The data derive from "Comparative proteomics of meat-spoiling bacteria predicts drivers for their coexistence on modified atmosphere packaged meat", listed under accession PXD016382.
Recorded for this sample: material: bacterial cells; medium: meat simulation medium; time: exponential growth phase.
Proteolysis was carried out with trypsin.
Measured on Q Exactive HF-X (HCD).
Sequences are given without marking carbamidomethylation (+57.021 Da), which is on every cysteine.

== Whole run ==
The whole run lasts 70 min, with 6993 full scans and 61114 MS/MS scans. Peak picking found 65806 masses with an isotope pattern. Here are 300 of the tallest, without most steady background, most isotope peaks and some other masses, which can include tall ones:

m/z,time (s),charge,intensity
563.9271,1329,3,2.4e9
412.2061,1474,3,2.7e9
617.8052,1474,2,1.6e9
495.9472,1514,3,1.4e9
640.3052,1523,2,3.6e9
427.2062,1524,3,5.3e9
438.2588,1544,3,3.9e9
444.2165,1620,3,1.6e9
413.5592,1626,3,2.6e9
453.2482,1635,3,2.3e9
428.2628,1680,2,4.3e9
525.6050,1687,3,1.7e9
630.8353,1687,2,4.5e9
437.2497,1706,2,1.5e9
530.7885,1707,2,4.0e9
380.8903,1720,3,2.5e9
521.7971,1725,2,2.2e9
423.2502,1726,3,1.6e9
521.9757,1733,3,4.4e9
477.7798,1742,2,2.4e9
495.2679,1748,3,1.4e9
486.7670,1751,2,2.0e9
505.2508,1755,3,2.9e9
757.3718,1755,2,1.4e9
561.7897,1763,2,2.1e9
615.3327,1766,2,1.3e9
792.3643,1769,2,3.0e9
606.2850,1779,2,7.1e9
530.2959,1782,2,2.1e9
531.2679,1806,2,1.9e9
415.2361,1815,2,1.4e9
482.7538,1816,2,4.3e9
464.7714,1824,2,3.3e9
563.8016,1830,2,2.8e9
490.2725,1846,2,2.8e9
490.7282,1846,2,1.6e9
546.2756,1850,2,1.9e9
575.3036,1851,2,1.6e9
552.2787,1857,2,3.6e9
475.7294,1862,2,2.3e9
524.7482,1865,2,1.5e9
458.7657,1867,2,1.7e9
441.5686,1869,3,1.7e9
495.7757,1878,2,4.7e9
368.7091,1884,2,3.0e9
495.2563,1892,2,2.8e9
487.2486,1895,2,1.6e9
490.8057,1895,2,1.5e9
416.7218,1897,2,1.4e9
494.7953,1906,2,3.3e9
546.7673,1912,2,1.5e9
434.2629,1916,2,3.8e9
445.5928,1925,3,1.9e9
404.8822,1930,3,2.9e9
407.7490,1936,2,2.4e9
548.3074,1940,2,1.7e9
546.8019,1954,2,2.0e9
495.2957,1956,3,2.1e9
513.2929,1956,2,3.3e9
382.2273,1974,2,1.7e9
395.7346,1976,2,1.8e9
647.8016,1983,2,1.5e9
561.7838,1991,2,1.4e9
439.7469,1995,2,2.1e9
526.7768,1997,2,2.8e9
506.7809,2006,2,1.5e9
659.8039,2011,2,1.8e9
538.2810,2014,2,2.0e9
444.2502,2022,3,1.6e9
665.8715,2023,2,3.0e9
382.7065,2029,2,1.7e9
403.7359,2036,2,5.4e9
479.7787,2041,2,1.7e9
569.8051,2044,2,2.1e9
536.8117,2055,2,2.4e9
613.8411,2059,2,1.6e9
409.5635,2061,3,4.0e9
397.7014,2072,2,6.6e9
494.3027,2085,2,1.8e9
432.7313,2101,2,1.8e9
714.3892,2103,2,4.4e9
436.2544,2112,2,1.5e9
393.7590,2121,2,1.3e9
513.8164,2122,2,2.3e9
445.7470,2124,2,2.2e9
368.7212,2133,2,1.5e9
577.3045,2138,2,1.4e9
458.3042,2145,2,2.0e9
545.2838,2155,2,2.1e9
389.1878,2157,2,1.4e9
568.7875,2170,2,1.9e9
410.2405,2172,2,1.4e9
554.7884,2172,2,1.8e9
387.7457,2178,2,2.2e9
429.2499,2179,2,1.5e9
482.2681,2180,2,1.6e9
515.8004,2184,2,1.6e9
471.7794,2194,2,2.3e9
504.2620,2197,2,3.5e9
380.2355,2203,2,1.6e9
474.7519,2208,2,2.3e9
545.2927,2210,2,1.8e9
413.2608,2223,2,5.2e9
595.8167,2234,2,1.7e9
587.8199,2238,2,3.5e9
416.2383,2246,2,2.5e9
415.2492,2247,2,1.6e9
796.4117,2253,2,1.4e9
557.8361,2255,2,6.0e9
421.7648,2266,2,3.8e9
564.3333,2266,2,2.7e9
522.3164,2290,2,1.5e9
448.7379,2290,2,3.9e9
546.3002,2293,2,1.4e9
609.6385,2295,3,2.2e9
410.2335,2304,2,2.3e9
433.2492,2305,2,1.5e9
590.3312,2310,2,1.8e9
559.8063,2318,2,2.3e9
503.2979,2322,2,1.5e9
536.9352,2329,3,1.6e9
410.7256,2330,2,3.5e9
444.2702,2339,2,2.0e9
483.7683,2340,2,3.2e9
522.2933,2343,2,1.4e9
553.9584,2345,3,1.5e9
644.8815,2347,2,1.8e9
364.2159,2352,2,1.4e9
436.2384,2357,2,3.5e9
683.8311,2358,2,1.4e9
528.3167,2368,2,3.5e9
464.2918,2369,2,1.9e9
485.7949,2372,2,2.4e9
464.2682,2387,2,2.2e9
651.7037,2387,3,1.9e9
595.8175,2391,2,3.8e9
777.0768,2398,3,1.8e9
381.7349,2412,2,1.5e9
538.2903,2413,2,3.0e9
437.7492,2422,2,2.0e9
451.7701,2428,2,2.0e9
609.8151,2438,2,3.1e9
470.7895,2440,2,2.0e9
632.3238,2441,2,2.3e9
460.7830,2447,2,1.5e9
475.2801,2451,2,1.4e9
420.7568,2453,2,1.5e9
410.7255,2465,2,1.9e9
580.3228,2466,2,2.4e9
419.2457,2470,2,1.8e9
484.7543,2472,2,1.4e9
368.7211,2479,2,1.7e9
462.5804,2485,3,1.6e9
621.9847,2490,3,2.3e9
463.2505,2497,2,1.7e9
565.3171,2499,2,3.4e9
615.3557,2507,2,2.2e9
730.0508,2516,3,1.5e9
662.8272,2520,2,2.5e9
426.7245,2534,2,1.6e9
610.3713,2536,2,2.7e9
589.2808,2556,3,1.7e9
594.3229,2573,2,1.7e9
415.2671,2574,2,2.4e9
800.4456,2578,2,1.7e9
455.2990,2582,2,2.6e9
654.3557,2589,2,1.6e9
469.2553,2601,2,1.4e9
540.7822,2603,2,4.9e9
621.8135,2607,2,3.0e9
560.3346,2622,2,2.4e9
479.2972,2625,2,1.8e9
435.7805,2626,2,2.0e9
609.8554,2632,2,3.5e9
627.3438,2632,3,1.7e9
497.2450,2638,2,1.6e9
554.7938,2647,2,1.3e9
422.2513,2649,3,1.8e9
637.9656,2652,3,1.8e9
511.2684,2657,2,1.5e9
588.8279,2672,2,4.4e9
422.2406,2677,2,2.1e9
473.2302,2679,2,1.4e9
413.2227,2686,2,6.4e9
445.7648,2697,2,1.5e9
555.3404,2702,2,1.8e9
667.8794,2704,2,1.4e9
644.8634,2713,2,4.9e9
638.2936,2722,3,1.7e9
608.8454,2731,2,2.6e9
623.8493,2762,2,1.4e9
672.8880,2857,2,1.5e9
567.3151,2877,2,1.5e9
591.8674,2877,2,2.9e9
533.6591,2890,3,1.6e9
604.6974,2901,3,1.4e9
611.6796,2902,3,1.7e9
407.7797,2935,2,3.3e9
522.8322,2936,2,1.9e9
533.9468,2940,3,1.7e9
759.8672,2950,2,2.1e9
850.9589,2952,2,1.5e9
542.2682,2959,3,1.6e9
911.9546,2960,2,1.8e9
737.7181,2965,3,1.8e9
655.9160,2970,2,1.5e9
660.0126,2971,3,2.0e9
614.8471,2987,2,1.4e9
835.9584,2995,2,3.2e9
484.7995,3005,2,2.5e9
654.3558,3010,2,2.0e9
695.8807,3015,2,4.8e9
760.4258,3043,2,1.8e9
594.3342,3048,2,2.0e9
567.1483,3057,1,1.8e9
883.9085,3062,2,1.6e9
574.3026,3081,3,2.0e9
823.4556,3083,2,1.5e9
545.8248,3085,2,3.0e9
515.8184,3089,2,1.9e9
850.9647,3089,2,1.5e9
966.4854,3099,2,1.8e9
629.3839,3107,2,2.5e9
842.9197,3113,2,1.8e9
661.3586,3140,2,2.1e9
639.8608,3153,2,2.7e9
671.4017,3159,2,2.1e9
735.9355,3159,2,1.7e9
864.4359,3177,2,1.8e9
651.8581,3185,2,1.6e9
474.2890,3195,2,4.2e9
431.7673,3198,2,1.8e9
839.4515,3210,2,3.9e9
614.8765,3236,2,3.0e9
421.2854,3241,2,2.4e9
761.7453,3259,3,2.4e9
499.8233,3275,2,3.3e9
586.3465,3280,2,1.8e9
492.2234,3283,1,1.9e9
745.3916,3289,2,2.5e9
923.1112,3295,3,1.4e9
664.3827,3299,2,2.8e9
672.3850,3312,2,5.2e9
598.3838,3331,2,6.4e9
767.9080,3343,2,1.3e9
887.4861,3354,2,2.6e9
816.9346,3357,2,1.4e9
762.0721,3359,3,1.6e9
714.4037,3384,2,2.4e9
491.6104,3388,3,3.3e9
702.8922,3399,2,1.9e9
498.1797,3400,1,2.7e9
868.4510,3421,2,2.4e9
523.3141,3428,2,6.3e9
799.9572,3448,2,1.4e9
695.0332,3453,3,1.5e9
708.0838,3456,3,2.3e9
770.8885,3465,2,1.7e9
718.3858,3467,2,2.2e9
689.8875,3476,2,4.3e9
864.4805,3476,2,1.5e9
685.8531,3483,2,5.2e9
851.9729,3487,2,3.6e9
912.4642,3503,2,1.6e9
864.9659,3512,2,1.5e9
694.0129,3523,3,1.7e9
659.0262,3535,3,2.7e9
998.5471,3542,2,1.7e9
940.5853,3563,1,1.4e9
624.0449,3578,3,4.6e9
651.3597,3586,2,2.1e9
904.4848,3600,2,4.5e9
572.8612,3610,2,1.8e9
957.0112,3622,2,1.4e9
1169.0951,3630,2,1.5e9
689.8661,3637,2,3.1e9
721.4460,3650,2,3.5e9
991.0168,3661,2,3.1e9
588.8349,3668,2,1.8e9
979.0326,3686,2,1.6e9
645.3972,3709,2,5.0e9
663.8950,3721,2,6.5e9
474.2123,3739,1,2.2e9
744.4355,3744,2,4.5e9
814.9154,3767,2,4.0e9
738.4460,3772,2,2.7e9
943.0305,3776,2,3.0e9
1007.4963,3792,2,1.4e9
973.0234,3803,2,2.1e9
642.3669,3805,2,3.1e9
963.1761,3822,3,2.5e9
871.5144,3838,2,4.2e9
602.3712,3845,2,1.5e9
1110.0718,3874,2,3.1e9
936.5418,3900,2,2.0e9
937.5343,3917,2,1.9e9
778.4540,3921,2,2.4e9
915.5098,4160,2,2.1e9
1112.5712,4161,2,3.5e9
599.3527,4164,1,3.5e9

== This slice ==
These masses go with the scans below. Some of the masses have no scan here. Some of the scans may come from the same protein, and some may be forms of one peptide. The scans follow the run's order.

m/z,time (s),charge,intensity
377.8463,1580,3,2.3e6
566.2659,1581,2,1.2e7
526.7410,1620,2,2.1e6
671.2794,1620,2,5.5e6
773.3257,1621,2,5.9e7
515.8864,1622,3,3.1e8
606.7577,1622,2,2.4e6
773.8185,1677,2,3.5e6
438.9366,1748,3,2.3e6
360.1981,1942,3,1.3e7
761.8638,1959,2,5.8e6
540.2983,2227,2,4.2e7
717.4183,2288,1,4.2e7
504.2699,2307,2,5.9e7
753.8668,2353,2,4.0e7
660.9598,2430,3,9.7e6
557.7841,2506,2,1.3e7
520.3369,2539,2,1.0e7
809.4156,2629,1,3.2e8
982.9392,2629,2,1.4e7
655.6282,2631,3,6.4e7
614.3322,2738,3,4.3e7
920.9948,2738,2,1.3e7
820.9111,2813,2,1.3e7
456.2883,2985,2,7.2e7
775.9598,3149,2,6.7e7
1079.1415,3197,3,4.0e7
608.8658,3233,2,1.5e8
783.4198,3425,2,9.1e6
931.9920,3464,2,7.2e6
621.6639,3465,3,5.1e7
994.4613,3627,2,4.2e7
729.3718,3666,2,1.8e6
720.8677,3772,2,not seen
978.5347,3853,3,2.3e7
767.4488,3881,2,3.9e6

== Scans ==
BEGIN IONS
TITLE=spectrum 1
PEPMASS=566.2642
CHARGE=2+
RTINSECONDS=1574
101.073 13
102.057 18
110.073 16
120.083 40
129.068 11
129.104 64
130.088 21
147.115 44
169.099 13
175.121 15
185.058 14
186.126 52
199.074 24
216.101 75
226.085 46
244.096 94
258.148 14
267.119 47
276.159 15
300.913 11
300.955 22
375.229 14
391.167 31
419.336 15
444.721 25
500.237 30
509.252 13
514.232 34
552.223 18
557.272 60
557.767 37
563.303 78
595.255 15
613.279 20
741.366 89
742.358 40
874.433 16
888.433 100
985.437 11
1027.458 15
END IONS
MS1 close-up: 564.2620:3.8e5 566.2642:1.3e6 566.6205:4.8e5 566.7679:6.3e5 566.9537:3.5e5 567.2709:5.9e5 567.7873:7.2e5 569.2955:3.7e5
Rank 1: NEFGGHDVEK
ID confidence: 99%
Other possibilities: nothing close
Peaks accounted for: 102.06 -> imm(E), 110.07 -> imm(H), 120.08 -> imm(F), 129.10 -> y1-H2O, 130.09 -> y1-NH3, 147.12 -> y1, 216.10 -> a2, 226.09 -> b2-H2O, 244.10 -> b2, 258.15 -> y2-H2O, 276.16 -> y2, 375.23 -> y3, 391.17 -> b3, 444.72 -> y8^2, 500.24 -> y9-H2O^2, 741.37 -> y7, 888.43 -> y8

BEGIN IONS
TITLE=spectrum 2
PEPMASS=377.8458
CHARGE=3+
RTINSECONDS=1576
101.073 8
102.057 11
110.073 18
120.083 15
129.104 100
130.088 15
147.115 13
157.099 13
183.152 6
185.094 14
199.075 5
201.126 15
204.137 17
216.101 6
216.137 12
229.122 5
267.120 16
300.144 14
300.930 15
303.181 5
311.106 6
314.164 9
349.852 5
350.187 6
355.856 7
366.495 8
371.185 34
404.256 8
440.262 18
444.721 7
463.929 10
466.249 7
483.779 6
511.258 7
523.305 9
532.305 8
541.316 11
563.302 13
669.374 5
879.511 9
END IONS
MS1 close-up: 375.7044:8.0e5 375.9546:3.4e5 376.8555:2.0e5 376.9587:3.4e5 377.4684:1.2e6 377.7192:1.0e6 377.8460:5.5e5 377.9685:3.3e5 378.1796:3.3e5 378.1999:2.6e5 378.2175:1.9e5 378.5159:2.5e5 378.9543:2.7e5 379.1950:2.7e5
Rank 1: NEFGGHDVEK
ID confidence: 90%
Other possibilities: nothing close
Peaks accounted for: 110.07 -> imm(H), 120.08 -> imm(F), 130.09 -> y1-NH3, 147.12 -> y1, 216.10 -> a2, 314.16 -> y5^2, 371.19 -> y7^2, 444.72 -> y8^2

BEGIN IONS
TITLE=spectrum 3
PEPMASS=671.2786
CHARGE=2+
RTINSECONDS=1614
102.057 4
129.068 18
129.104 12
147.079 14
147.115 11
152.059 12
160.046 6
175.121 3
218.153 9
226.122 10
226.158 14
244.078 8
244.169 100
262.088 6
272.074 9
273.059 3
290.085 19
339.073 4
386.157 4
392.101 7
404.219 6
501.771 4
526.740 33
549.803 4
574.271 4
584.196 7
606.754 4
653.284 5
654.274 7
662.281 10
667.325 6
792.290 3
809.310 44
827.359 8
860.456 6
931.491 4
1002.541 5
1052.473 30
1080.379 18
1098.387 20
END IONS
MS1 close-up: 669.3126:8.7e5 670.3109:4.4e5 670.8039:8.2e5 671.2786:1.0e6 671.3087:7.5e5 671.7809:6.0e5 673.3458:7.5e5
Rank 1: ECPQCGNHDPK
ID confidence: 99%
Other possibilities: nothing close
Peaks accounted for: 102.06 -> a1, 129.10 -> y1-H2O, 147.12 -> y1, 226.12 -> internal PQ, 226.16 -> y2-H2O, 244.17 -> y2, 262.09 -> a2, 272.07 -> b2-H2O, 290.09 -> b2, 386.16 -> internal CPQ, 526.74 -> y9^2, 606.75 -> y10^2, 667.33 -> y6, 827.36 -> y7, 1052.47 -> y9, 1080.38 -> b9-H2O, 1098.39 -> b9

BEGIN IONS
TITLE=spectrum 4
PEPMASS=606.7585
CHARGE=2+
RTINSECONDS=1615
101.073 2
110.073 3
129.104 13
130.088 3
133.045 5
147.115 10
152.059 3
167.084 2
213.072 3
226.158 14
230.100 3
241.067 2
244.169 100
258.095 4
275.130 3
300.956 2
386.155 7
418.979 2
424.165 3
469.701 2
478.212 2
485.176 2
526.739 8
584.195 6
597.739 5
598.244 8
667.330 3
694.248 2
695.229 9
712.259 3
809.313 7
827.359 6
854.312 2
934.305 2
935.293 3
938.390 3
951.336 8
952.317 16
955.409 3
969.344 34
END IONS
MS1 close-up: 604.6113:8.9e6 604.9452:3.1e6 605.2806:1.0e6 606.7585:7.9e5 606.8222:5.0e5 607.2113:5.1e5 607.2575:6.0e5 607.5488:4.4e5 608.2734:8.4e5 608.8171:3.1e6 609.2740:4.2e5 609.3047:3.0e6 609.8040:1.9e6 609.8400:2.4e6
Relative to scan 3, the neutral mass is about 129.04 Da lighter. The two peak together, so the shorter may have broken off the longer in the ion source. Shared peaks include that scan's y1, y2, y6, y7 and y9^2. Moved by the same mass: that scan's b9 to 969.34 (b8 here).
Rank 1: CPQCGNHDPK
ID confidence: 99%
Other possibilities: nothing close
Peaks accounted for: 101.07 -> imm(Q), 110.07 -> imm(H), 129.10 -> y1-H2O, 130.09 -> y1-NH3, 133.05 -> a1, 147.12 -> y1, 226.16 -> y2-H2O, 230.10 -> a2, 244.17 -> y2, 258.10 -> b2, 386.16 -> b3, 424.17 -> internal GNHD, 469.70 -> y8-NH3^2, 478.21 -> y8^2, 485.18 -> b8^2, 526.74 -> y9^2, 598.24 -> p-NH3^2, 667.33 -> y6, 827.36 -> y7, 854.31 -> b7, 938.39 -> y8-NH3, 951.34 -> b8-H2O, 952.32 -> b8-NH3, 969.34 -> b8

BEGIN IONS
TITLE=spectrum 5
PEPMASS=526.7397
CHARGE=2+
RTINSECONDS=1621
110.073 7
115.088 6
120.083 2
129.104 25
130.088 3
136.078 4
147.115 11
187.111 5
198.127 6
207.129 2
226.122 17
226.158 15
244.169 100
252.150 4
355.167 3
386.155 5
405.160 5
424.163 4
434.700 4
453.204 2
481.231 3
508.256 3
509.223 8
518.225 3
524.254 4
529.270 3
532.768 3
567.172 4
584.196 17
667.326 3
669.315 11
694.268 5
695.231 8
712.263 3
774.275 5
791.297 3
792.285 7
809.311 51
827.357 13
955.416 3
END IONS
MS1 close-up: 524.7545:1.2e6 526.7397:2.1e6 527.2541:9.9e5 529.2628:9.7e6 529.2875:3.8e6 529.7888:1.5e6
Relative to scan 4, the neutral mass is about 160.04 Da lighter. The two peak together, so the shorter may have broken off the longer in the ion source. Recurring here: scan 4's y1, y2, y6 and y7. Moved by the same mass, divided by the ion's charge: that scan's b3 to 226.12 (b2 here), b8 to 809.31 (b7 here), b8^2 to 405.16 (b7^2 here).
Rank 1: PQCGNHDPK
ID confidence: 99%
Other possibilities: nothing close
Peaks accounted for: 110.07 -> imm(H), 129.10 -> y1-H2O, 130.09 -> y1-NH3, 147.12 -> y1, 198.13 -> a2, 226.12 -> b2, 226.16 -> y2-H2O, 244.17 -> y2, 386.16 -> b3, 405.16 -> b7^2, 424.16 -> internal GNHD, 518.23 -> p-NH3^2, 667.33 -> y6, 791.30 -> b7-H2O, 792.29 -> b7-NH3, 809.31 -> b7, 827.36 -> y7, 955.42 -> y8

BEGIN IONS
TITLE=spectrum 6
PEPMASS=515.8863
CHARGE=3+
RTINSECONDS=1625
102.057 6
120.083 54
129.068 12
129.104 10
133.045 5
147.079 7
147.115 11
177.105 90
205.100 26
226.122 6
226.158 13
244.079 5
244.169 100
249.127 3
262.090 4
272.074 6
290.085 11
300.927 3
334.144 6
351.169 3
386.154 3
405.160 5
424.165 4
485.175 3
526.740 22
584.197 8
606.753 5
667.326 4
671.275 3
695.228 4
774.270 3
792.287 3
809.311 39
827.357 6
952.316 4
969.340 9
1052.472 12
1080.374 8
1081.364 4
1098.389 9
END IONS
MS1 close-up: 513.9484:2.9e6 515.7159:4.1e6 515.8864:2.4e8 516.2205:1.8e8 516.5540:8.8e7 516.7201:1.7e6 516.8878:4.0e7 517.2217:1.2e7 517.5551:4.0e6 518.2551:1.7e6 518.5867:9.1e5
Against scan 3, the neutral mass is about 204.09 Da heavier. The two peak together, so the shorter may have broken off the longer in the ion source. The peaks in common include scan 3's y1, y2, y6, y7, y9, y9^2 and y10^2.
Rank 1: GFECPQCGNHDPK
ID confidence: 99%
Other possibilities: nothing close
Peaks accounted for: 102.06 -> imm(E), 120.08 -> imm(F), 129.10 -> y1-H2O, 133.05 -> imm(C(cam)), 147.12 -> y1, 177.11 -> a2, 205.10 -> b2, 226.12 -> internal PQ, 226.16 -> y2-H2O, 244.17 -> y2, 262.09 -> internal EC-CO, 272.07 -> internal EC-H2O, 290.09 -> internal EC, 334.14 -> b3, 386.15 -> internal CPQ, 424.17 -> internal GNHD, 526.74 -> y9^2, 606.75 -> y10^2, 667.33 -> y6, 671.28 -> y11^2, 827.36 -> y7, 1052.47 -> y9

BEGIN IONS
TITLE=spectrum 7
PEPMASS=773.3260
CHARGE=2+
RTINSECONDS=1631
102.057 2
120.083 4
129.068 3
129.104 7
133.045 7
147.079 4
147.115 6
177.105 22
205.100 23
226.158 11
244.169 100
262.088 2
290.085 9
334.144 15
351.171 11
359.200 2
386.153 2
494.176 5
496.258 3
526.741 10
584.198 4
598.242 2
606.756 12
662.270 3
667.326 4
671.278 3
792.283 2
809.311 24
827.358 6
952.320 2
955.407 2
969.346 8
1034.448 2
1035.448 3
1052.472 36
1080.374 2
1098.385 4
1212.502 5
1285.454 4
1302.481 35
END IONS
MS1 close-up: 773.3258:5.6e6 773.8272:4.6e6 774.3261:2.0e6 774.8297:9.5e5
Same neutral mass as scan 6, at another charge and at about the same time. Recurring here: that scan's y1, y2, y6, y7, y9, y9^2, y10^2 and y11^2.
Rank 1: GFECPQCGNHDPK
ID confidence: 99%
Other possibilities: nothing close
Peaks accounted for: 102.06 -> imm(E), 120.08 -> imm(F), 129.10 -> y1-H2O, 133.05 -> imm(C(cam)), 147.12 -> y1, 177.11 -> a2, 205.10 -> b2, 226.16 -> y2-H2O, 244.17 -> y2, 262.09 -> internal EC-CO, 290.09 -> internal EC, 334.14 -> b3, 359.20 -> y3, 386.15 -> internal CPQ, 494.18 -> b4, 496.26 -> y4, 526.74 -> y9^2, 598.24 -> y10-NH3^2, 606.76 -> y10^2, 662.27 -> y11-H2O^2, 667.33 -> y6, 671.28 -> y11^2, 827.36 -> y7, 1035.45 -> y9-NH3, 1052.47 -> y9, 1212.50 -> y10, 1285.45 -> b11-NH3, 1302.48 -> b11

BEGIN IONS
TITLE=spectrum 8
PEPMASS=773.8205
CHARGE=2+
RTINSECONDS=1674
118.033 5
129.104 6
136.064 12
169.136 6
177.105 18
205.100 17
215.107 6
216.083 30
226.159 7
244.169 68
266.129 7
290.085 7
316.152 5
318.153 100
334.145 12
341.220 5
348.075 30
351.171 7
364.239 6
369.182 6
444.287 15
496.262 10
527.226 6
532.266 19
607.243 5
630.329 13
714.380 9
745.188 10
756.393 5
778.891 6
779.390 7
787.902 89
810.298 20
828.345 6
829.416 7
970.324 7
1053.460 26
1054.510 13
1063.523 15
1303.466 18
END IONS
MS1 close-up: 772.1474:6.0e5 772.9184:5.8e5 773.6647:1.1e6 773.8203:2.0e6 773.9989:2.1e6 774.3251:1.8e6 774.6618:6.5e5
Compared with scan 7, the neutral mass is about 0.99 Da heavier. Shared peaks include that scan's b2, b3, y2 and y4. Shifted by that mass, divided by the ion's charge: scan 7's b11 to 1303.47, y7 to 828.35, y9 to 1053.46, y9^2 to 527.23, y10^2 to 607.24.
Rank 1: GFECPQCGN[+0.9840]HDPK
ID confidence: 80%
Other possibilities: nothing close
Peaks accounted for: 129.10 -> y1-H2O, 177.11 -> a2, 205.10 -> b2, 226.16 -> y2-H2O, 244.17 -> y2, 334.15 -> b3, 496.26 -> y4, 527.23 -> y9^2, 607.24 -> y10^2, 828.35 -> y7, 1053.46 -> y9, 1303.47 -> b11

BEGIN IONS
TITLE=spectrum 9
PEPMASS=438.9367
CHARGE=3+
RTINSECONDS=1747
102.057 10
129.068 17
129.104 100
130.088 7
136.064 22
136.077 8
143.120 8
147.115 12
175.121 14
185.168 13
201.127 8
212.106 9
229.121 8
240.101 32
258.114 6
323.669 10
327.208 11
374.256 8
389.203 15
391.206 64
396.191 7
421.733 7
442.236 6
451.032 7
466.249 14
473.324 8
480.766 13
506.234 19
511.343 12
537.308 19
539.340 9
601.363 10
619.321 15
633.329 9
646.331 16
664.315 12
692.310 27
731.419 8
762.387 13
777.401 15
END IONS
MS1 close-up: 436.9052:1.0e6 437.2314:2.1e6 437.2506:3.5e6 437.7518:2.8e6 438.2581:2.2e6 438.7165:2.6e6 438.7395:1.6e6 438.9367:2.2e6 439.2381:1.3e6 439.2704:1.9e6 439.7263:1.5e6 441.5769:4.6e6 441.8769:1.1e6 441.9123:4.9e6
Rank 1: LKLTQEEVAKR
ID confidence: 90%
Other possibilities: nothing close
Peaks accounted for: 102.06 -> imm(E), 175.12 -> y1, 374.26 -> y3, 473.32 -> y4, 480.77 -> y8^2, 537.31 -> y9^2, 731.42 -> y6

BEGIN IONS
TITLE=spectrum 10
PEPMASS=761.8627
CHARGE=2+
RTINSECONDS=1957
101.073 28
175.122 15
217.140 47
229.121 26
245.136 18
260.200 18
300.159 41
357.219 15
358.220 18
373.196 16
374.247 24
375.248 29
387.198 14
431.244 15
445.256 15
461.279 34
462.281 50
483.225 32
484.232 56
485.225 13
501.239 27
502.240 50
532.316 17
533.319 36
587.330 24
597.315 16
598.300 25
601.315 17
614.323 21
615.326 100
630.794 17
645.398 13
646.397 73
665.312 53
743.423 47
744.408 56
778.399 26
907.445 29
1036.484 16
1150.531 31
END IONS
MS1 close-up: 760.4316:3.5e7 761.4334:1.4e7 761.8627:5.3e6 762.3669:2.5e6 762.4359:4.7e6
Rank 1: MLQNEEISM[+15.9949]GQAR
ID confidence: 99%
Other possibilities: nothing close
Peaks accounted for: 101.07 -> imm(Q), 175.12 -> y1, 217.14 -> a2, 245.14 -> b2, 373.20 -> b3, 431.24 -> y4, 601.32 -> y6-CH4SO, 630.79 -> y11-H2O^2, 665.31 -> y6, 778.40 -> y7, 907.45 -> y8, 1036.48 -> y9, 1150.53 -> y10

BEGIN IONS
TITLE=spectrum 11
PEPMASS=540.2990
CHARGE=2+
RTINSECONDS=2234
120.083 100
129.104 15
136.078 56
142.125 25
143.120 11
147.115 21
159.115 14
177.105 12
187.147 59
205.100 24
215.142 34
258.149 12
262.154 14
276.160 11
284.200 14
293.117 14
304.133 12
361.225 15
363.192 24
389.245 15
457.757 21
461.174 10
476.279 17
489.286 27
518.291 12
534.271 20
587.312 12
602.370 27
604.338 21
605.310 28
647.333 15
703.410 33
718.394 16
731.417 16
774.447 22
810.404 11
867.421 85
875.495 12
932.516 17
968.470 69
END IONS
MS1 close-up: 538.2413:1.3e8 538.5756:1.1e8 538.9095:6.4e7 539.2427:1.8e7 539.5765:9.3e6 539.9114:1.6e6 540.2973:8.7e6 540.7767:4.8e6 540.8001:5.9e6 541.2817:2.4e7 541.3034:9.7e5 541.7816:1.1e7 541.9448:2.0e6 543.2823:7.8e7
Rank 1: FGTAVQISEK
ID confidence: 99%
Other possibilities: nothing close
Peaks accounted for: 120.08 -> imm(F), 129.10 -> y1-H2O, 147.12 -> y1, 177.11 -> a2, 205.10 -> b2, 258.15 -> y2-H2O, 276.16 -> y2, 363.19 -> y3, 457.76 -> y9-H2O^2, 476.28 -> y4, 587.31 -> y5-NH3, 604.34 -> y5, 703.41 -> y6, 774.45 -> y7, 875.50 -> y8, 932.52 -> y9

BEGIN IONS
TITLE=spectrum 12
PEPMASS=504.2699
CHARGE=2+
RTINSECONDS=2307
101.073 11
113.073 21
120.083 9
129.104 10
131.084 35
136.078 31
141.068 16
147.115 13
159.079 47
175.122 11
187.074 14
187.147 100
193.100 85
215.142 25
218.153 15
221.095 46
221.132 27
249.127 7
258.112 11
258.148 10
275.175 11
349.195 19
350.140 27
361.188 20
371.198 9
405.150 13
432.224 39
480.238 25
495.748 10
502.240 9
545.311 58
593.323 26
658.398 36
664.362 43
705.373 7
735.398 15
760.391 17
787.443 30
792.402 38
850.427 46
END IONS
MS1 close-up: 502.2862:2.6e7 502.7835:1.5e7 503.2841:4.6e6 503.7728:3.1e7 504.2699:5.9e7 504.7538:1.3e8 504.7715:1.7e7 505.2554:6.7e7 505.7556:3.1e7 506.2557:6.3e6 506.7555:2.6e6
Rank 1: GYEIIAGER
ID confidence: 99%
Other possibilities: nothing close
Peaks accounted for: 136.08 -> imm(Y), 175.12 -> y1, 193.10 -> a2, 221.10 -> b2, 258.11 -> internal AGE, 350.14 -> b3, 361.19 -> y3, 371.20 -> internal IAGE, 432.22 -> y4, 545.31 -> y5, 658.40 -> y6, 787.44 -> y7

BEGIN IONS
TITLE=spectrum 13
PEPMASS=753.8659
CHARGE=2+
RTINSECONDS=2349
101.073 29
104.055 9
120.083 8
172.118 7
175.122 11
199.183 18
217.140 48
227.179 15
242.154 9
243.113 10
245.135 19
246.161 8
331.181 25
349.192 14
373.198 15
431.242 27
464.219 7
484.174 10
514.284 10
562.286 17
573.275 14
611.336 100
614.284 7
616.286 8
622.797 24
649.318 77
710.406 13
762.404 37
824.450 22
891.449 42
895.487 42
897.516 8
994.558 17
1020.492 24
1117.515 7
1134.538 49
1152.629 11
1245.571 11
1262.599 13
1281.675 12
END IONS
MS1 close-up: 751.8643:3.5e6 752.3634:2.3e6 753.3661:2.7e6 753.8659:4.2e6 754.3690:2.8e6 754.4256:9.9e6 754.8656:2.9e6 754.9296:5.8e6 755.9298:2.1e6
Compared with scan 10, the neutral mass is about 15.99 Da lighter. Recurring here: that scan's b2, b3, y1 and y4. Shifted by that mass: scan 10's y6 to 649.32, y7 to 762.40, y8 to 891.45, y9 to 1020.49, y10 to 1134.54.
Rank 1: MLQNEEISMGQAR
ID confidence: 99%
Other possibilities: nothing close
Peaks accounted for: 101.07 -> imm(Q), 104.06 -> imm(M), 175.12 -> y1, 217.14 -> a2, 242.15 -> internal LQ, 243.11 -> internal QN, 245.14 -> b2, 246.16 -> y2, 373.20 -> b3, 431.24 -> y4, 562.29 -> y5, 616.29 -> b5, 622.80 -> y11-H2O^2, 649.32 -> y6, 762.40 -> y7, 891.45 -> y8, 1020.49 -> y9, 1117.52 -> y10-NH3, 1134.54 -> y10, 1245.57 -> y11-NH3, 1262.60 -> y11
Probably mixed in: ILEGTVANVPPQGGR, 2+, precursor 754.43. Ions: 227.18 -> b2, 514.28 -> y5, 611.34 -> y6, 710.41 -> y7, 824.45 -> y8, 895.49 -> y9, 897.52 -> b9, 994.56 -> y10, 1152.63 -> y12, 1281.68 -> y13

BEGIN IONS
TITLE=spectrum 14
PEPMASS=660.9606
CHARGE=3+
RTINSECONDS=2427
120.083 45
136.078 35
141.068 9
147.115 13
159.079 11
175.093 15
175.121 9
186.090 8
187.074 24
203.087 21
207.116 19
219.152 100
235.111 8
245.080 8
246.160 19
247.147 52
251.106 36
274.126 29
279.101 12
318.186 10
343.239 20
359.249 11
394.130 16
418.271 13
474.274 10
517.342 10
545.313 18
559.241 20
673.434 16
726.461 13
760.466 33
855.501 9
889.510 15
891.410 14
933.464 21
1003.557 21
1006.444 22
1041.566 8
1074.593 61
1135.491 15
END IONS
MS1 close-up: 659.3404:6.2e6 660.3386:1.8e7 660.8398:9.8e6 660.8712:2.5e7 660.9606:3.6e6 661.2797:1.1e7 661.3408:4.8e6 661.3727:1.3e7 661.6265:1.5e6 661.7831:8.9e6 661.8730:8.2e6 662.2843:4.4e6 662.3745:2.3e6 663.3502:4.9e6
Rank 1: YASGGFIHYCEYPNM[+15.9949]R
ID confidence: 45%
Other possibilities: nothing close
Peaks accounted for: 120.08 -> imm(F), 136.08 -> imm(Y), 175.12 -> y1, 207.12 -> a2, 235.11 -> b2

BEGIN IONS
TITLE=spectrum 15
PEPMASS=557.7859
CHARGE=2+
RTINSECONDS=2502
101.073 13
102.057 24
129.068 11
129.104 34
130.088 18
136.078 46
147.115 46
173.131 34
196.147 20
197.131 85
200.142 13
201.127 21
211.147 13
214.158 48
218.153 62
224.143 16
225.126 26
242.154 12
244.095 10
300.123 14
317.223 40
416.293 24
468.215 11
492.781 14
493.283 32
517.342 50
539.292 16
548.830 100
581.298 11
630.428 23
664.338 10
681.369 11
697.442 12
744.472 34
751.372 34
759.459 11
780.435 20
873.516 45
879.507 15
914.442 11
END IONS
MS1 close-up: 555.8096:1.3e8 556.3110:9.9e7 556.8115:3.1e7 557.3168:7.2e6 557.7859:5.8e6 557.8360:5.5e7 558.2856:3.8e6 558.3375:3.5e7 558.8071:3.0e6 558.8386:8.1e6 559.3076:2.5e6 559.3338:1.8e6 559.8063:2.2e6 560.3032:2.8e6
Rank 1: SLYPDTFSGK
ID confidence: 90%
Other possibilities: nothing close
Peaks accounted for: 129.10 -> y1-H2O, 130.09 -> y1-NH3, 136.08 -> imm(Y), 147.12 -> y1, 173.13 -> a2, 201.13 -> b2, 539.29 -> y5, 751.37 -> y7, 914.44 -> y8
Probably mixed in: QLENLTVVAK, 2+, precursor 557.84. Ions: 218.15 -> y2, 242.15 -> b2, 317.22 -> y3, 416.29 -> y4, 517.34 -> y5, 630.43 -> y6, 744.47 -> y7, 873.52 -> y8

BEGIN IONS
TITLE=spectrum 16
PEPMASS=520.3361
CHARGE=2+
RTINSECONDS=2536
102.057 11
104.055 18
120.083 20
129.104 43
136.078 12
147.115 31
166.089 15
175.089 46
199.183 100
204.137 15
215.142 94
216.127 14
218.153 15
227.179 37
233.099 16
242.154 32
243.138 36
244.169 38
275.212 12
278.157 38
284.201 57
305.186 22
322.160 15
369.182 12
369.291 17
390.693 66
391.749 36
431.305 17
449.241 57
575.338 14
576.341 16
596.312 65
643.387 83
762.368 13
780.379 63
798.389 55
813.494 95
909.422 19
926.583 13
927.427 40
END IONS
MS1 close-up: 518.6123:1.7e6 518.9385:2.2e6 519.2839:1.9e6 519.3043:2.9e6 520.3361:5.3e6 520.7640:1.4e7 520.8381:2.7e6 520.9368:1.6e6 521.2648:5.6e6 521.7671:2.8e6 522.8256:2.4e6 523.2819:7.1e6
Rank 1: LLGLPDGVKK
ID confidence: 99%
Other possibilities: nothing close
Peaks accounted for: 129.10 -> y1-H2O, 147.12 -> y1, 199.18 -> a2, 227.18 -> b2, 275.21 -> y2, 284.20 -> b3, 369.18 -> internal PDGV, 431.31 -> y4, 643.39 -> y6, 813.49 -> y8, 926.58 -> y9

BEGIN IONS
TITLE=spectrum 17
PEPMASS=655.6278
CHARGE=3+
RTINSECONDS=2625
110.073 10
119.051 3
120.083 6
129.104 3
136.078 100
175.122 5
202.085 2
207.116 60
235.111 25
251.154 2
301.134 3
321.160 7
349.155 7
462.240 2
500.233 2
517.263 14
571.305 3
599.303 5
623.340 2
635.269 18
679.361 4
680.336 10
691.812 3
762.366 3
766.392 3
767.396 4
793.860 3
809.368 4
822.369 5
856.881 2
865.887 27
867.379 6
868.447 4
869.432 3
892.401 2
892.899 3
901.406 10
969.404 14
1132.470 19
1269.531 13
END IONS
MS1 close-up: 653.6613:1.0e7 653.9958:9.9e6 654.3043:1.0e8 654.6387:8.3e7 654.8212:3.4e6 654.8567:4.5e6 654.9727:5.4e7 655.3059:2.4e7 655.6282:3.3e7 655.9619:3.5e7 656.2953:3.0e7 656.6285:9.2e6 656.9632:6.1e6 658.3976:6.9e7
Rank 1: YASGGFIHYCEYPNMR
ID confidence: 99%
Other possibilities: nothing close
Peaks accounted for: 110.07 -> imm(H), 120.08 -> imm(F), 136.08 -> imm(Y), 175.12 -> y1, 202.09 -> internal SGG, 207.12 -> a2, 235.11 -> b2, 251.15 -> internal IH, 301.13 -> internal HY, 349.16 -> internal SGGF, 500.23 -> y4-NH3, 517.26 -> y4, 635.27 -> y9^2, 691.81 -> y10^2, 793.86 -> y12^2, 809.37 -> y6, 822.37 -> y13^2, 856.88 -> y14-H2O^2, 865.89 -> y14^2, 892.40 -> y15-H2O^2, 892.90 -> y15-NH3^2, 901.41 -> y15^2, 969.40 -> y7, 1132.47 -> y8, 1269.53 -> y9

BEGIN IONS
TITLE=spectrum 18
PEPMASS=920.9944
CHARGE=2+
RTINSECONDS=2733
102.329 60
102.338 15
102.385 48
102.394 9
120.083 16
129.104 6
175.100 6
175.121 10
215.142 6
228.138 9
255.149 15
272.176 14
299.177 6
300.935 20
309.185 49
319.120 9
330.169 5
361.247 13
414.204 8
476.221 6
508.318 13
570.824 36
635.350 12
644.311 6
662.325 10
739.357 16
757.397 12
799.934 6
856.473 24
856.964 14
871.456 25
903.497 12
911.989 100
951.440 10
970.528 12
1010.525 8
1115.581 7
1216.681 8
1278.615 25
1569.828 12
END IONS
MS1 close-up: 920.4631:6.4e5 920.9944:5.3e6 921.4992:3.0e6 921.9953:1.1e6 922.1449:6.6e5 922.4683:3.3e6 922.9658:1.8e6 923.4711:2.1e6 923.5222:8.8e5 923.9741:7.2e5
Rank 1: EISLEEIRPNPYQPR
ID confidence: 99%
Other possibilities: nothing close
Peaks accounted for: 175.12 -> y1, 215.14 -> a2, 255.15 -> y2-NH3, 272.18 -> y2, 330.17 -> b3, 570.82 -> y9^2, 635.35 -> y10^2, 799.93 -> y13^2, 856.47 -> y14^2, 871.46 -> y7, 911.99 -> p-H2O^2, 970.53 -> b8, 1010.53 -> y8-NH3, 1569.83 -> b13

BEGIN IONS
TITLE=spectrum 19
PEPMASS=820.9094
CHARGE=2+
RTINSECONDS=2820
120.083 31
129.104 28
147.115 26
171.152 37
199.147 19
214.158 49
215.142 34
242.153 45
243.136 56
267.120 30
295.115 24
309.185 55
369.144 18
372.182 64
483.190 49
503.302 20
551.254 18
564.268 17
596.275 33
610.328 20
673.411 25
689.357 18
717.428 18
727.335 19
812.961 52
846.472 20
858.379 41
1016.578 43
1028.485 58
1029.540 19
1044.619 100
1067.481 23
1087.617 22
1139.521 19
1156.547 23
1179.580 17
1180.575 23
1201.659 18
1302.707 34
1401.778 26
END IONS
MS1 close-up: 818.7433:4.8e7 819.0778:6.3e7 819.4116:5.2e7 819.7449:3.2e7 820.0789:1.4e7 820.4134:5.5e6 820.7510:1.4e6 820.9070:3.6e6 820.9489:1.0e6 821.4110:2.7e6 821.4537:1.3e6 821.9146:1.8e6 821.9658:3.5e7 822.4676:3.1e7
Rank 1: LEEIQGIMYSSGEGK
ID confidence: 99%
Other possibilities: nothing close
Peaks accounted for: 129.10 -> y1-H2O, 147.12 -> y1, 215.14 -> a2, 243.14 -> b2, 372.18 -> b3, 564.27 -> y6, 727.34 -> y7, 858.38 -> y8, 1028.49 -> y10, 1139.52 -> y11-NH3, 1156.55 -> y11

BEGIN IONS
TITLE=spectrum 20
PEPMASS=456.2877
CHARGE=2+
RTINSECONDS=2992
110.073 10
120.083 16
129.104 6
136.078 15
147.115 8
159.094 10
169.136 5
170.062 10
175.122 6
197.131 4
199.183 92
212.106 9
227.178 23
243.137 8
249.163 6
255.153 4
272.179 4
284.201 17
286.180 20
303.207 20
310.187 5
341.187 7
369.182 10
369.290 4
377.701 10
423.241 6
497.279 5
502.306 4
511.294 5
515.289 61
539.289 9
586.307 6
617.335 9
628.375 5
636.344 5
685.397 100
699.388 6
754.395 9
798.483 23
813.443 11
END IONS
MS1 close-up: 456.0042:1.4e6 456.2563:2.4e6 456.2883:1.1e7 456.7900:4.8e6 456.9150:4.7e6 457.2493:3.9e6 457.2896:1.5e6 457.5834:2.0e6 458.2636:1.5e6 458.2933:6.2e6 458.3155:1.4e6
Against scan 16, this peptide measures about 128.10 Da lighter. The peaks in common include that scan's b2, b3 and y1. Shifted by that mass: that scan's y4 to 303.21 (y3 here), y6 to 515.29 (y5 here), y8 to 685.40 (y7 here), y9 to 798.48 (y8 here).
Rank 1: LLGLPDGVK
ID confidence: 99%
Other possibilities: nothing close
Peaks accounted for: 129.10 -> y1-H2O, 147.12 -> y1, 199.18 -> a2, 227.18 -> b2, 284.20 -> b3, 286.18 -> y3-NH3, 303.21 -> y3, 369.18 -> internal PDGV, 497.28 -> y5-H2O, 515.29 -> y5, 628.38 -> y6, 685.40 -> y7, 798.48 -> y8

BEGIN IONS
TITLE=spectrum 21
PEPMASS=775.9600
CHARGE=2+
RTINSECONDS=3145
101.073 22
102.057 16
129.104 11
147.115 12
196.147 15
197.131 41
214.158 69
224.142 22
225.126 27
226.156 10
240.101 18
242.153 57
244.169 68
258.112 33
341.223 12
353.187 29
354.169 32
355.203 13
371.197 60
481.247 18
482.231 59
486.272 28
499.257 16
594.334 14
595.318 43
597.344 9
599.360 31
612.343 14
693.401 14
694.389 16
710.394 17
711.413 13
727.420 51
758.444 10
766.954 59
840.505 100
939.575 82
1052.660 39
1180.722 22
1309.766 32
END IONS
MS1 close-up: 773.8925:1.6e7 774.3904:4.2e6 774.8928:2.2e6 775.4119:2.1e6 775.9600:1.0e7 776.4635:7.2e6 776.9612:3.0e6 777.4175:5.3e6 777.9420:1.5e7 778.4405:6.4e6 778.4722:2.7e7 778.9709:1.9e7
Rank 1: QLEQLVIQLNQPK
ID confidence: 99%
Other possibilities: nothing close
Peaks accounted for: 101.07 -> a1, 102.06 -> imm(E), 129.10 -> y1-H2O, 147.12 -> y1, 214.16 -> a2, 224.14 -> b2-H2O, 225.13 -> b2-NH3, 226.16 -> y2-H2O, 240.10 -> internal EQ-H2O, 242.15 -> b2, 244.17 -> y2, 258.11 -> internal EQ, 341.22 -> internal QLV, 353.19 -> b3-H2O, 354.17 -> b3-NH3, 355.20 -> y3-NH3, 371.20 -> b3, 481.25 -> b4-H2O, 482.23 -> b4-NH3, 486.27 -> y4, 499.26 -> b4, 594.33 -> b5-H2O, 595.32 -> b5-NH3, 599.36 -> y5, 612.34 -> b5, 693.40 -> b6-H2O, 694.39 -> b6-NH3, 710.39 -> y6-NH3, 711.41 -> b6, 727.42 -> y6, 766.95 -> p-H2O^2, 840.51 -> y7, 939.58 -> y8, 1052.66 -> y9, 1180.72 -> y10, 1309.77 -> y11

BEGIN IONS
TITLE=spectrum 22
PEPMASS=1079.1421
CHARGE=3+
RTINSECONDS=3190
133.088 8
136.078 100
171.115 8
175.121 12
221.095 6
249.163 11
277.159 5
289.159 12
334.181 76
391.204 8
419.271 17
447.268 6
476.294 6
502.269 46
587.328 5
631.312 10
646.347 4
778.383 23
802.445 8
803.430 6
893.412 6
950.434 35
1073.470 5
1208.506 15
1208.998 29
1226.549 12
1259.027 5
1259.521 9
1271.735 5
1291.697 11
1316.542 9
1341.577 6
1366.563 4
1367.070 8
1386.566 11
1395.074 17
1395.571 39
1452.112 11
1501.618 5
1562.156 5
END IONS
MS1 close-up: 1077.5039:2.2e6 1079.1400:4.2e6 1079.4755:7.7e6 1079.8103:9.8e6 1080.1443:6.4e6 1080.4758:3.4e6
Rank 1: IGYLGTNTPIDHCYECDFEGDFEPTER
ID confidence: 99%
Other possibilities: nothing close
Peaks accounted for: 136.08 -> imm(Y), 171.12 -> b2, 175.12 -> y1, 221.10 -> internal GY, 249.16 -> internal YL-CO, 277.16 -> internal YL, 334.18 -> b3, 391.20 -> internal GYLG, 419.27 -> a4, 447.27 -> b4, 502.27 -> y4, 587.33 -> b6-H2O, 631.31 -> y5, 778.38 -> y6, 893.41 -> y7, 950.43 -> y8, 1073.47 -> p-NH3^3, 1208.51 -> y19^2, 1209.00 -> y19^2 M+1, 1226.55 -> y10, 1259.03 -> y20^2, 1259.52 -> y20^2 M+1, 1341.58 -> y11, 1366.56 -> y22^2, 1367.07 -> y22^2 M+1, 1386.57 -> y23-NH3^2, 1395.07 -> y23^2, 1395.57 -> y23^2 M+1, 1501.62 -> y12

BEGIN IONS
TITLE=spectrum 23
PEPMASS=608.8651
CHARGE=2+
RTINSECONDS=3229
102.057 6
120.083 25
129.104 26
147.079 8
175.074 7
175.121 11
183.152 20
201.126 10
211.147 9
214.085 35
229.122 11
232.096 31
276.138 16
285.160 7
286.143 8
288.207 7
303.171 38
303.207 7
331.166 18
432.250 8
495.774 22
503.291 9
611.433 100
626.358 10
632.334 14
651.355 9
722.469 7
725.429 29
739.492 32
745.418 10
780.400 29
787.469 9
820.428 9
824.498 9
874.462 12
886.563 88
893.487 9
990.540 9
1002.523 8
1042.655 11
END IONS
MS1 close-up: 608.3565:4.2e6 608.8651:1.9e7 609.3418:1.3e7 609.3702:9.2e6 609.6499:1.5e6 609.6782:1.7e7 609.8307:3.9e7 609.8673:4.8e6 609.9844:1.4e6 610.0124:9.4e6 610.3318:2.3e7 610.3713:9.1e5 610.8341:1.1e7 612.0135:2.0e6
Rank 1: SSGVFQPIILR
ID confidence: 99%
Other possibilities: nothing close
Peaks accounted for: 120.08 -> imm(F), 147.08 -> a2, 175.07 -> b2, 175.12 -> y1, 183.15 -> internal PI-CO, 211.15 -> internal PI, 214.09 -> b3-H2O, 232.10 -> b3, 276.14 -> internal FQ, 288.21 -> y2, 303.17 -> a4, 331.17 -> b4, 611.43 -> y5, 722.47 -> y6-NH3, 739.49 -> y6, 886.56 -> y7, 1042.66 -> y9
Probably mixed in: KPIADTVVQEIEAEGVK, 3+, precursor 609.34. Ions: 303.21 -> y3, 432.25 -> y4, 503.29 -> y5, 626.36 -> b6, 632.33 -> y6, 725.43 -> b7, 745.42 -> y7, 824.50 -> b8, 874.46 -> y8, 1002.52 -> y9

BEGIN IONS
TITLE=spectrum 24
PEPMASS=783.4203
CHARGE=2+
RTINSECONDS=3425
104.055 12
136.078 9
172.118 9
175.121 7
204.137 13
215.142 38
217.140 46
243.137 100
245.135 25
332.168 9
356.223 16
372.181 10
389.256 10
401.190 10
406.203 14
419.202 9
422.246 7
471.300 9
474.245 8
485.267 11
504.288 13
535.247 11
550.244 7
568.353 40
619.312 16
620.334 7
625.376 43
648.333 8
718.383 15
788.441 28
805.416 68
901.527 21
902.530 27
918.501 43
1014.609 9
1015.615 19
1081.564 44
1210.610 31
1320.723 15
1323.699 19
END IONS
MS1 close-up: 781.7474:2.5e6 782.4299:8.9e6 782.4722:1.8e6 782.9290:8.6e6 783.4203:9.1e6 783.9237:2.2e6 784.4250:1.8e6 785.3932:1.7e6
Rank 1: IEIEYLSVDDLTR
ID confidence: 99%
Other possibilities: nothing close
Peaks accounted for: 136.08 -> imm(Y), 175.12 -> y1, 215.14 -> a2, 243.14 -> b2, 356.22 -> b3, 372.18 -> internal EIE, 389.26 -> y3, 406.20 -> internal IEY, 485.27 -> b4, 504.29 -> y4, 535.25 -> internal EIEY, 619.31 -> y5, 620.33 -> a5, 648.33 -> b5, 718.38 -> y6, 805.42 -> y7, 918.50 -> y8, 1081.56 -> y9, 1210.61 -> y10, 1323.70 -> y11

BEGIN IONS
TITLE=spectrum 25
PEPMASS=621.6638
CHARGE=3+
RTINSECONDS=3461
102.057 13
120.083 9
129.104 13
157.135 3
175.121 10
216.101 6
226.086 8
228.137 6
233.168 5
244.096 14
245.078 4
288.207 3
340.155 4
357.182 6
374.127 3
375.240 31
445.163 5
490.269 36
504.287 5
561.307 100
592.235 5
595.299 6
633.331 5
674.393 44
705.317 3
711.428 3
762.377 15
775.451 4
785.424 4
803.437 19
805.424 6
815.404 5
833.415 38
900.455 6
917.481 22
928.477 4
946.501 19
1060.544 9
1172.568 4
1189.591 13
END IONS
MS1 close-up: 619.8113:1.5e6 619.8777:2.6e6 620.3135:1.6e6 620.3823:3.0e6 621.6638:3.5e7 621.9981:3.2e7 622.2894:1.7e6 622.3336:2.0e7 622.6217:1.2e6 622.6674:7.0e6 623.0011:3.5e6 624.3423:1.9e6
Rank 1: KIFDEEALNELADSIR
ID confidence: 99%
Other possibilities: nothing close
Peaks accounted for: 102.06 -> imm(E), 120.08 -> imm(F), 175.12 -> y1, 216.10 -> internal NE-CO, 226.09 -> internal NE-H2O, 228.14 -> internal LN, 244.10 -> internal NE, 245.08 -> internal DE, 288.21 -> y2, 357.18 -> internal LNE, 374.13 -> internal DEE, 375.24 -> y3, 445.16 -> internal DEEA, 490.27 -> y4, 504.29 -> b4, 561.31 -> y5, 595.30 -> b10^2, 633.33 -> b5, 674.39 -> y6, 762.38 -> b6, 785.42 -> y7-H2O, 803.44 -> y7, 805.42 -> a7, 815.40 -> b7-H2O, 833.42 -> b7, 900.46 -> y8-NH3, 917.48 -> y8, 946.50 -> b8, 1060.54 -> b9, 1172.57 -> b10-NH3, 1189.59 -> b10

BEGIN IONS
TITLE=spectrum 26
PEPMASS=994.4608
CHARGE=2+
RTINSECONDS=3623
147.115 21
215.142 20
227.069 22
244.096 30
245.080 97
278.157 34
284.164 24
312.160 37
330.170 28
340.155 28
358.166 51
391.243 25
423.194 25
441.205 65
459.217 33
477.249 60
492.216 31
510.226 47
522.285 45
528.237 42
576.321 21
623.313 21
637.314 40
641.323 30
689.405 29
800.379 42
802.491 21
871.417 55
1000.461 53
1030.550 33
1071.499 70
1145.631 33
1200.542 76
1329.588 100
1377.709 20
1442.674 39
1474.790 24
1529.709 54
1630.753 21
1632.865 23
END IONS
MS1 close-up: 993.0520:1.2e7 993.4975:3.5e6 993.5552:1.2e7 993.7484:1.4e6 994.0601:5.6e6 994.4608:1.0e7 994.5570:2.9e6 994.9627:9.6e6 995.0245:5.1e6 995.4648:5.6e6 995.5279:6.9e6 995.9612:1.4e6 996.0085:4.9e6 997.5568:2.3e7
Rank 1: EDLTSLEEAEAYDMLMK
ID confidence: 99%
Other possibilities: nothing close
Peaks accounted for: 147.12 -> y1, 215.14 -> internal LT, 227.07 -> b2-H2O, 245.08 -> b2, 278.16 -> y2, 330.17 -> a3, 340.16 -> b3-H2O, 358.17 -> b3, 391.24 -> y3, 441.21 -> b4-H2O, 459.22 -> b4, 492.22 -> y8-NH3^2, 522.29 -> y4, 528.24 -> b5-H2O, 637.31 -> y5, 641.32 -> b6-H2O, 800.38 -> y6, 871.42 -> y7, 1000.46 -> y8, 1071.50 -> y9, 1200.54 -> y10, 1329.59 -> y11, 1442.67 -> y12, 1529.71 -> y13, 1630.75 -> y14
Probably mixed in: DAGLSASEIDEVILVGGSTR, 2+, precursor 995.02. Ions: 244.10 -> b3, 477.25 -> y5, 576.32 -> y6, 689.41 -> y7, 802.49 -> y8, 1145.63 -> y11, 1474.79 -> y14, 1632.87 -> y16

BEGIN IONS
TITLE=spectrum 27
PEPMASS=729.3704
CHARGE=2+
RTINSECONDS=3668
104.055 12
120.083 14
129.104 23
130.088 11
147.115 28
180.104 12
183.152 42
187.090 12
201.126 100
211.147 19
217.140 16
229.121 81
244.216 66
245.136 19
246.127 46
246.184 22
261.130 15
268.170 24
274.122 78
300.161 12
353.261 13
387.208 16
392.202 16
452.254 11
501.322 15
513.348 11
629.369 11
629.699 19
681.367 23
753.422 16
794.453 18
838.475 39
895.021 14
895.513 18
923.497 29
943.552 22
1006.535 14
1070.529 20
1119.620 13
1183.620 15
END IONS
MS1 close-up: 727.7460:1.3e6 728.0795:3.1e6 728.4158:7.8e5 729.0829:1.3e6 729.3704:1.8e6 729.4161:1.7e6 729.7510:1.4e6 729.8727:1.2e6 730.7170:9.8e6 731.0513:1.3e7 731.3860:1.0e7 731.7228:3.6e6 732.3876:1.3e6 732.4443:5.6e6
Rank 1: SWLM[+15.9949]ELTQSAFK with an M+1 precursor
ID confidence: 99%
Other possibilities: nothing close
Peaks accounted for: 104.06 -> imm(M), 120.08 -> imm(F), 129.10 -> y1-H2O, 130.09 -> y1-NH3, 147.12 -> y1, 246.13 -> a2, 274.12 -> b2, 387.21 -> b3, 452.25 -> y4, 681.37 -> y6, 794.45 -> y7, 923.50 -> y8, 1006.54 -> y9-CH4SO, 1070.53 -> y9, 1119.62 -> y10-CH4SO, 1183.62 -> y10

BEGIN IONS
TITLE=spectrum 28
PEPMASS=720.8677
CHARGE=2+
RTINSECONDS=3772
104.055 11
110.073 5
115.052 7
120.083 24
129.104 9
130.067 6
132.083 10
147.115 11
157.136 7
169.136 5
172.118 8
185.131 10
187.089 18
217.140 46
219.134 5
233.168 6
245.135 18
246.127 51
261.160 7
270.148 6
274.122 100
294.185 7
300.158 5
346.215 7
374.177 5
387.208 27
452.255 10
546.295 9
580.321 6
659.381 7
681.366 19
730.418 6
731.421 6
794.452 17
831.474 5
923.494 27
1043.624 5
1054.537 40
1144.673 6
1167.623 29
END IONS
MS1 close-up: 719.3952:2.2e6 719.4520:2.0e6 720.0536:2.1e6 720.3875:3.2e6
Rank 1: SWLMELTQSAFK
ID confidence: 90%
Other possibilities: nothing close
Peaks accounted for: 104.06 -> imm(M), 120.08 -> imm(F), 129.10 -> y1-H2O, 147.12 -> y1, 246.13 -> a2, 274.12 -> b2, 294.19 -> y2, 374.18 -> internal LME, 387.21 -> b3, 452.26 -> y4, 580.32 -> y5, 681.37 -> y6, 794.45 -> y7, 923.49 -> y8, 1054.54 -> y9, 1167.62 -> y10
Probably mixed in: MLADIAVHDAAAFTALAEQAK, 3+, precursor 719.71. Ions: 245.14 -> b2, 346.22 -> y3, 546.30 -> y5, 659.38 -> y6, 730.42 -> y7, 831.47 -> y8

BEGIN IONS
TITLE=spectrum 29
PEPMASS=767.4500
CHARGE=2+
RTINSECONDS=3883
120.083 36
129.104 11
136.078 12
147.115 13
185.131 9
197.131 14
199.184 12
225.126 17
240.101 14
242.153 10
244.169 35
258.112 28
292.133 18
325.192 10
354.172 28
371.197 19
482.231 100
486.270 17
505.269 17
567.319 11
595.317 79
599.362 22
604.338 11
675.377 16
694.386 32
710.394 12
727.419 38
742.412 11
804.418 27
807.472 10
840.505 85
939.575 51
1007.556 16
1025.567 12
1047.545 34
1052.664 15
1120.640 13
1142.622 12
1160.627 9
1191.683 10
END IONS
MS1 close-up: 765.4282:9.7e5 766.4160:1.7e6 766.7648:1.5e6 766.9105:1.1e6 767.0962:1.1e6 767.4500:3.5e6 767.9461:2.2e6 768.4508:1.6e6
Relative to scan 21, this peptide measures about 17.02 Da lighter. The peaks in common include scan 21's y1, y2, y4, y5, y6, y7, y8 and y9. Shifted by that mass: that scan's b2 to 225.13, b3 to 354.17, b4 to 482.23, b5 to 595.32, b6 to 694.39.
Rank 1: [-17.0265]-QLEQLVIQLNQPK
ID confidence: 99%
Other possibilities: nothing close
Peaks accounted for: 129.10 -> y1-H2O, 147.12 -> y1, 197.13 -> a2, 225.13 -> b2, 240.10 -> internal EQ-H2O, 242.15 -> internal QL, 244.17 -> y2, 258.11 -> internal EQ, 354.17 -> b3, 371.20 -> internal LEQ, 482.23 -> b4, 486.27 -> y4, 567.32 -> a5, 595.32 -> b5, 599.36 -> y5, 694.39 -> b6, 710.39 -> y6-NH3, 727.42 -> y6, 807.47 -> b7, 840.51 -> y7, 939.58 -> y8, 1052.66 -> y9
Probably mixed in: LASEELVSPVLIGSVEAVSEAAK, 3+, precursor 766.76. Ions: 185.13 -> b2, 505.27 -> y5, 604.34 -> y6, 675.38 -> y7, 742.41 -> b7, 804.42 -> y8, 1025.57 -> b10, 1047.55 -> y11, 1160.63 -> y12

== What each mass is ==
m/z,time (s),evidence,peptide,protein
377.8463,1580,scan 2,NEFGGHDVEK,a variant or close relative of gnd
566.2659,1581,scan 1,NEFGGHDVEK,a variant or close relative of gnd
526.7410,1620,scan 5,PQCGNHDPK,Anaerobic ribonucleoside-triphosphate reductase (A0A7Z8CYQ0)
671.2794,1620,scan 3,ECPQCGNHDPK,Anaerobic ribonucleoside-triphosphate reductase (A0A7Z8CYQ0)
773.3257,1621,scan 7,GFECPQCGNHDPK,Anaerobic ribonucleoside-triphosphate reductase (A0A7Z8CYQ0)
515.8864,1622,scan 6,GFECPQCGNHDPK,Anaerobic ribonucleoside-triphosphate reductase (A0A7Z8CYQ0)
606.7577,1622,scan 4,CPQCGNHDPK,Anaerobic ribonucleoside-triphosphate reductase (A0A7Z8CYQ0)
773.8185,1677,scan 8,GFECPQCGN[+0.9840]HDPK (uncertain),"Anaerobic ribonucleoside-triphosphate reductase (A0A7Z8CYQ0), if the peptide is right"
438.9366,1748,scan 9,LKLTQEEVAKR,ParB/RepB/Spo0J family partition protein (A0AAW8RDI1)
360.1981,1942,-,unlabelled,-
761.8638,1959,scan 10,MLQNEEISM[+15.9949]GQAR,ParB/RepB/Spo0J family partition protein (A0AAW8RDI1)
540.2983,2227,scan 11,FGTAVQISEK,ParB/RepB/Spo0J family partition protein (A0AAW8RDI1)
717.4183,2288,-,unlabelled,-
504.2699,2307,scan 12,GYEIIAGER,ParB/RepB/Spo0J family partition protein (A0AAW8RDI1)
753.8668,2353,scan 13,MLQNEEISMGQAR,ParB/RepB/Spo0J family partition protein (A0AAW8RDI1)
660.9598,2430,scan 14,YASGGFIHYCEYPNM[+15.9949]R (only a guess),"Anaerobic ribonucleoside-triphosphate reductase (A0A7Z8CYQ0), if the peptide is right"
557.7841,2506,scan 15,SLYPDTFSGK,gnd
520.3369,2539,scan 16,LLGLPDGVKK,ParB/RepB/Spo0J family partition protein (A0AAW8RDI1)
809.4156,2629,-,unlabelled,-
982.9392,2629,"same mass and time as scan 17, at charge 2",YASGGFIHYCEYPNMR,Anaerobic ribonucleoside-triphosphate reductase (A0A7Z8CYQ0)
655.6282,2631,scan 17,YASGGFIHYCEYPNMR,Anaerobic ribonucleoside-triphosphate reductase (A0A7Z8CYQ0)
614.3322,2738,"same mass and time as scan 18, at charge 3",EISLEEIRPNPYQPR,ParB/RepB/Spo0J family partition protein (A0AAW8RDI1)
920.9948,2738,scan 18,EISLEEIRPNPYQPR,ParB/RepB/Spo0J family partition protein (A0AAW8RDI1)
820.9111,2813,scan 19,LEEIQGIMYSSGEGK,gnd
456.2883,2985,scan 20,LLGLPDGVK,ParB/RepB/Spo0J family partition protein (A0AAW8RDI1)
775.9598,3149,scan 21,QLEQLVIQLNQPK,ParB/RepB/Spo0J family partition protein (A0AAW8RDI1)
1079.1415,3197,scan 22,IGYLGTNTPIDHCYECDFEGDFEPTER,Anaerobic ribonucleoside-triphosphate reductase (A0A7Z8CYQ0)
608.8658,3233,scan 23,SSGVFQPIILR,ParB/RepB/Spo0J family partition protein (A0AAW8RDI1)
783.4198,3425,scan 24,IEIEYLSVDDLTR,ParB/RepB/Spo0J family partition protein (A0AAW8RDI1)
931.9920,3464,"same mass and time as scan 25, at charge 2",KIFDEEALNELADSIR,ParB/RepB/Spo0J family partition protein (A0AAW8RDI1)
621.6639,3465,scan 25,KIFDEEALNELADSIR,ParB/RepB/Spo0J family partition protein (A0AAW8RDI1)
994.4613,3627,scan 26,EDLTSLEEAEAYDMLMK,ParB/RepB/Spo0J family partition protein (A0AAW8RDI1)
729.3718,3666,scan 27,SWLM[+15.9949]ELTQSAFK with an M+1 precursor,gnd
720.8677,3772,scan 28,SWLMELTQSAFK,gnd
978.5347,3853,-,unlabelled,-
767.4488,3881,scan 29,[-17.0265]-QLEQLVIQLNQPK,ParB/RepB/Spo0J family partition protein (A0AAW8RDI1)

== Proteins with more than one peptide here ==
- Scans 1, 2, 15, 19, 27 and 28: 4 peptides of Decarboxylating 6-phosphogluconate dehydrogenase (gnd, A0AAW8R7N4) or of its close relatives.
- Scans 3, 4, 5, 6, 7, 17 and 22: 6 peptides of Anaerobic ribonucleoside-triphosphate reductase (CKN69_08255, A0A7Z8CYQ0). These scans cover residues 623-638 and 655-694 of its 730 residues. Scans 8 and 14 may belong here too.
- Scans 9, 10, 11, 12, 13, 16, 18, 20, 21, 23, 24, 25, 26 and 29: 12 peptides of ParB/RepB/Spo0J family partition protein (MX635_09095, A0AAW8RDI1). These scans cover residues 35-76, 82-90, 127-143, 145-155, 169-191, 218-230, 257-266 and 272-284 of its 296 residues.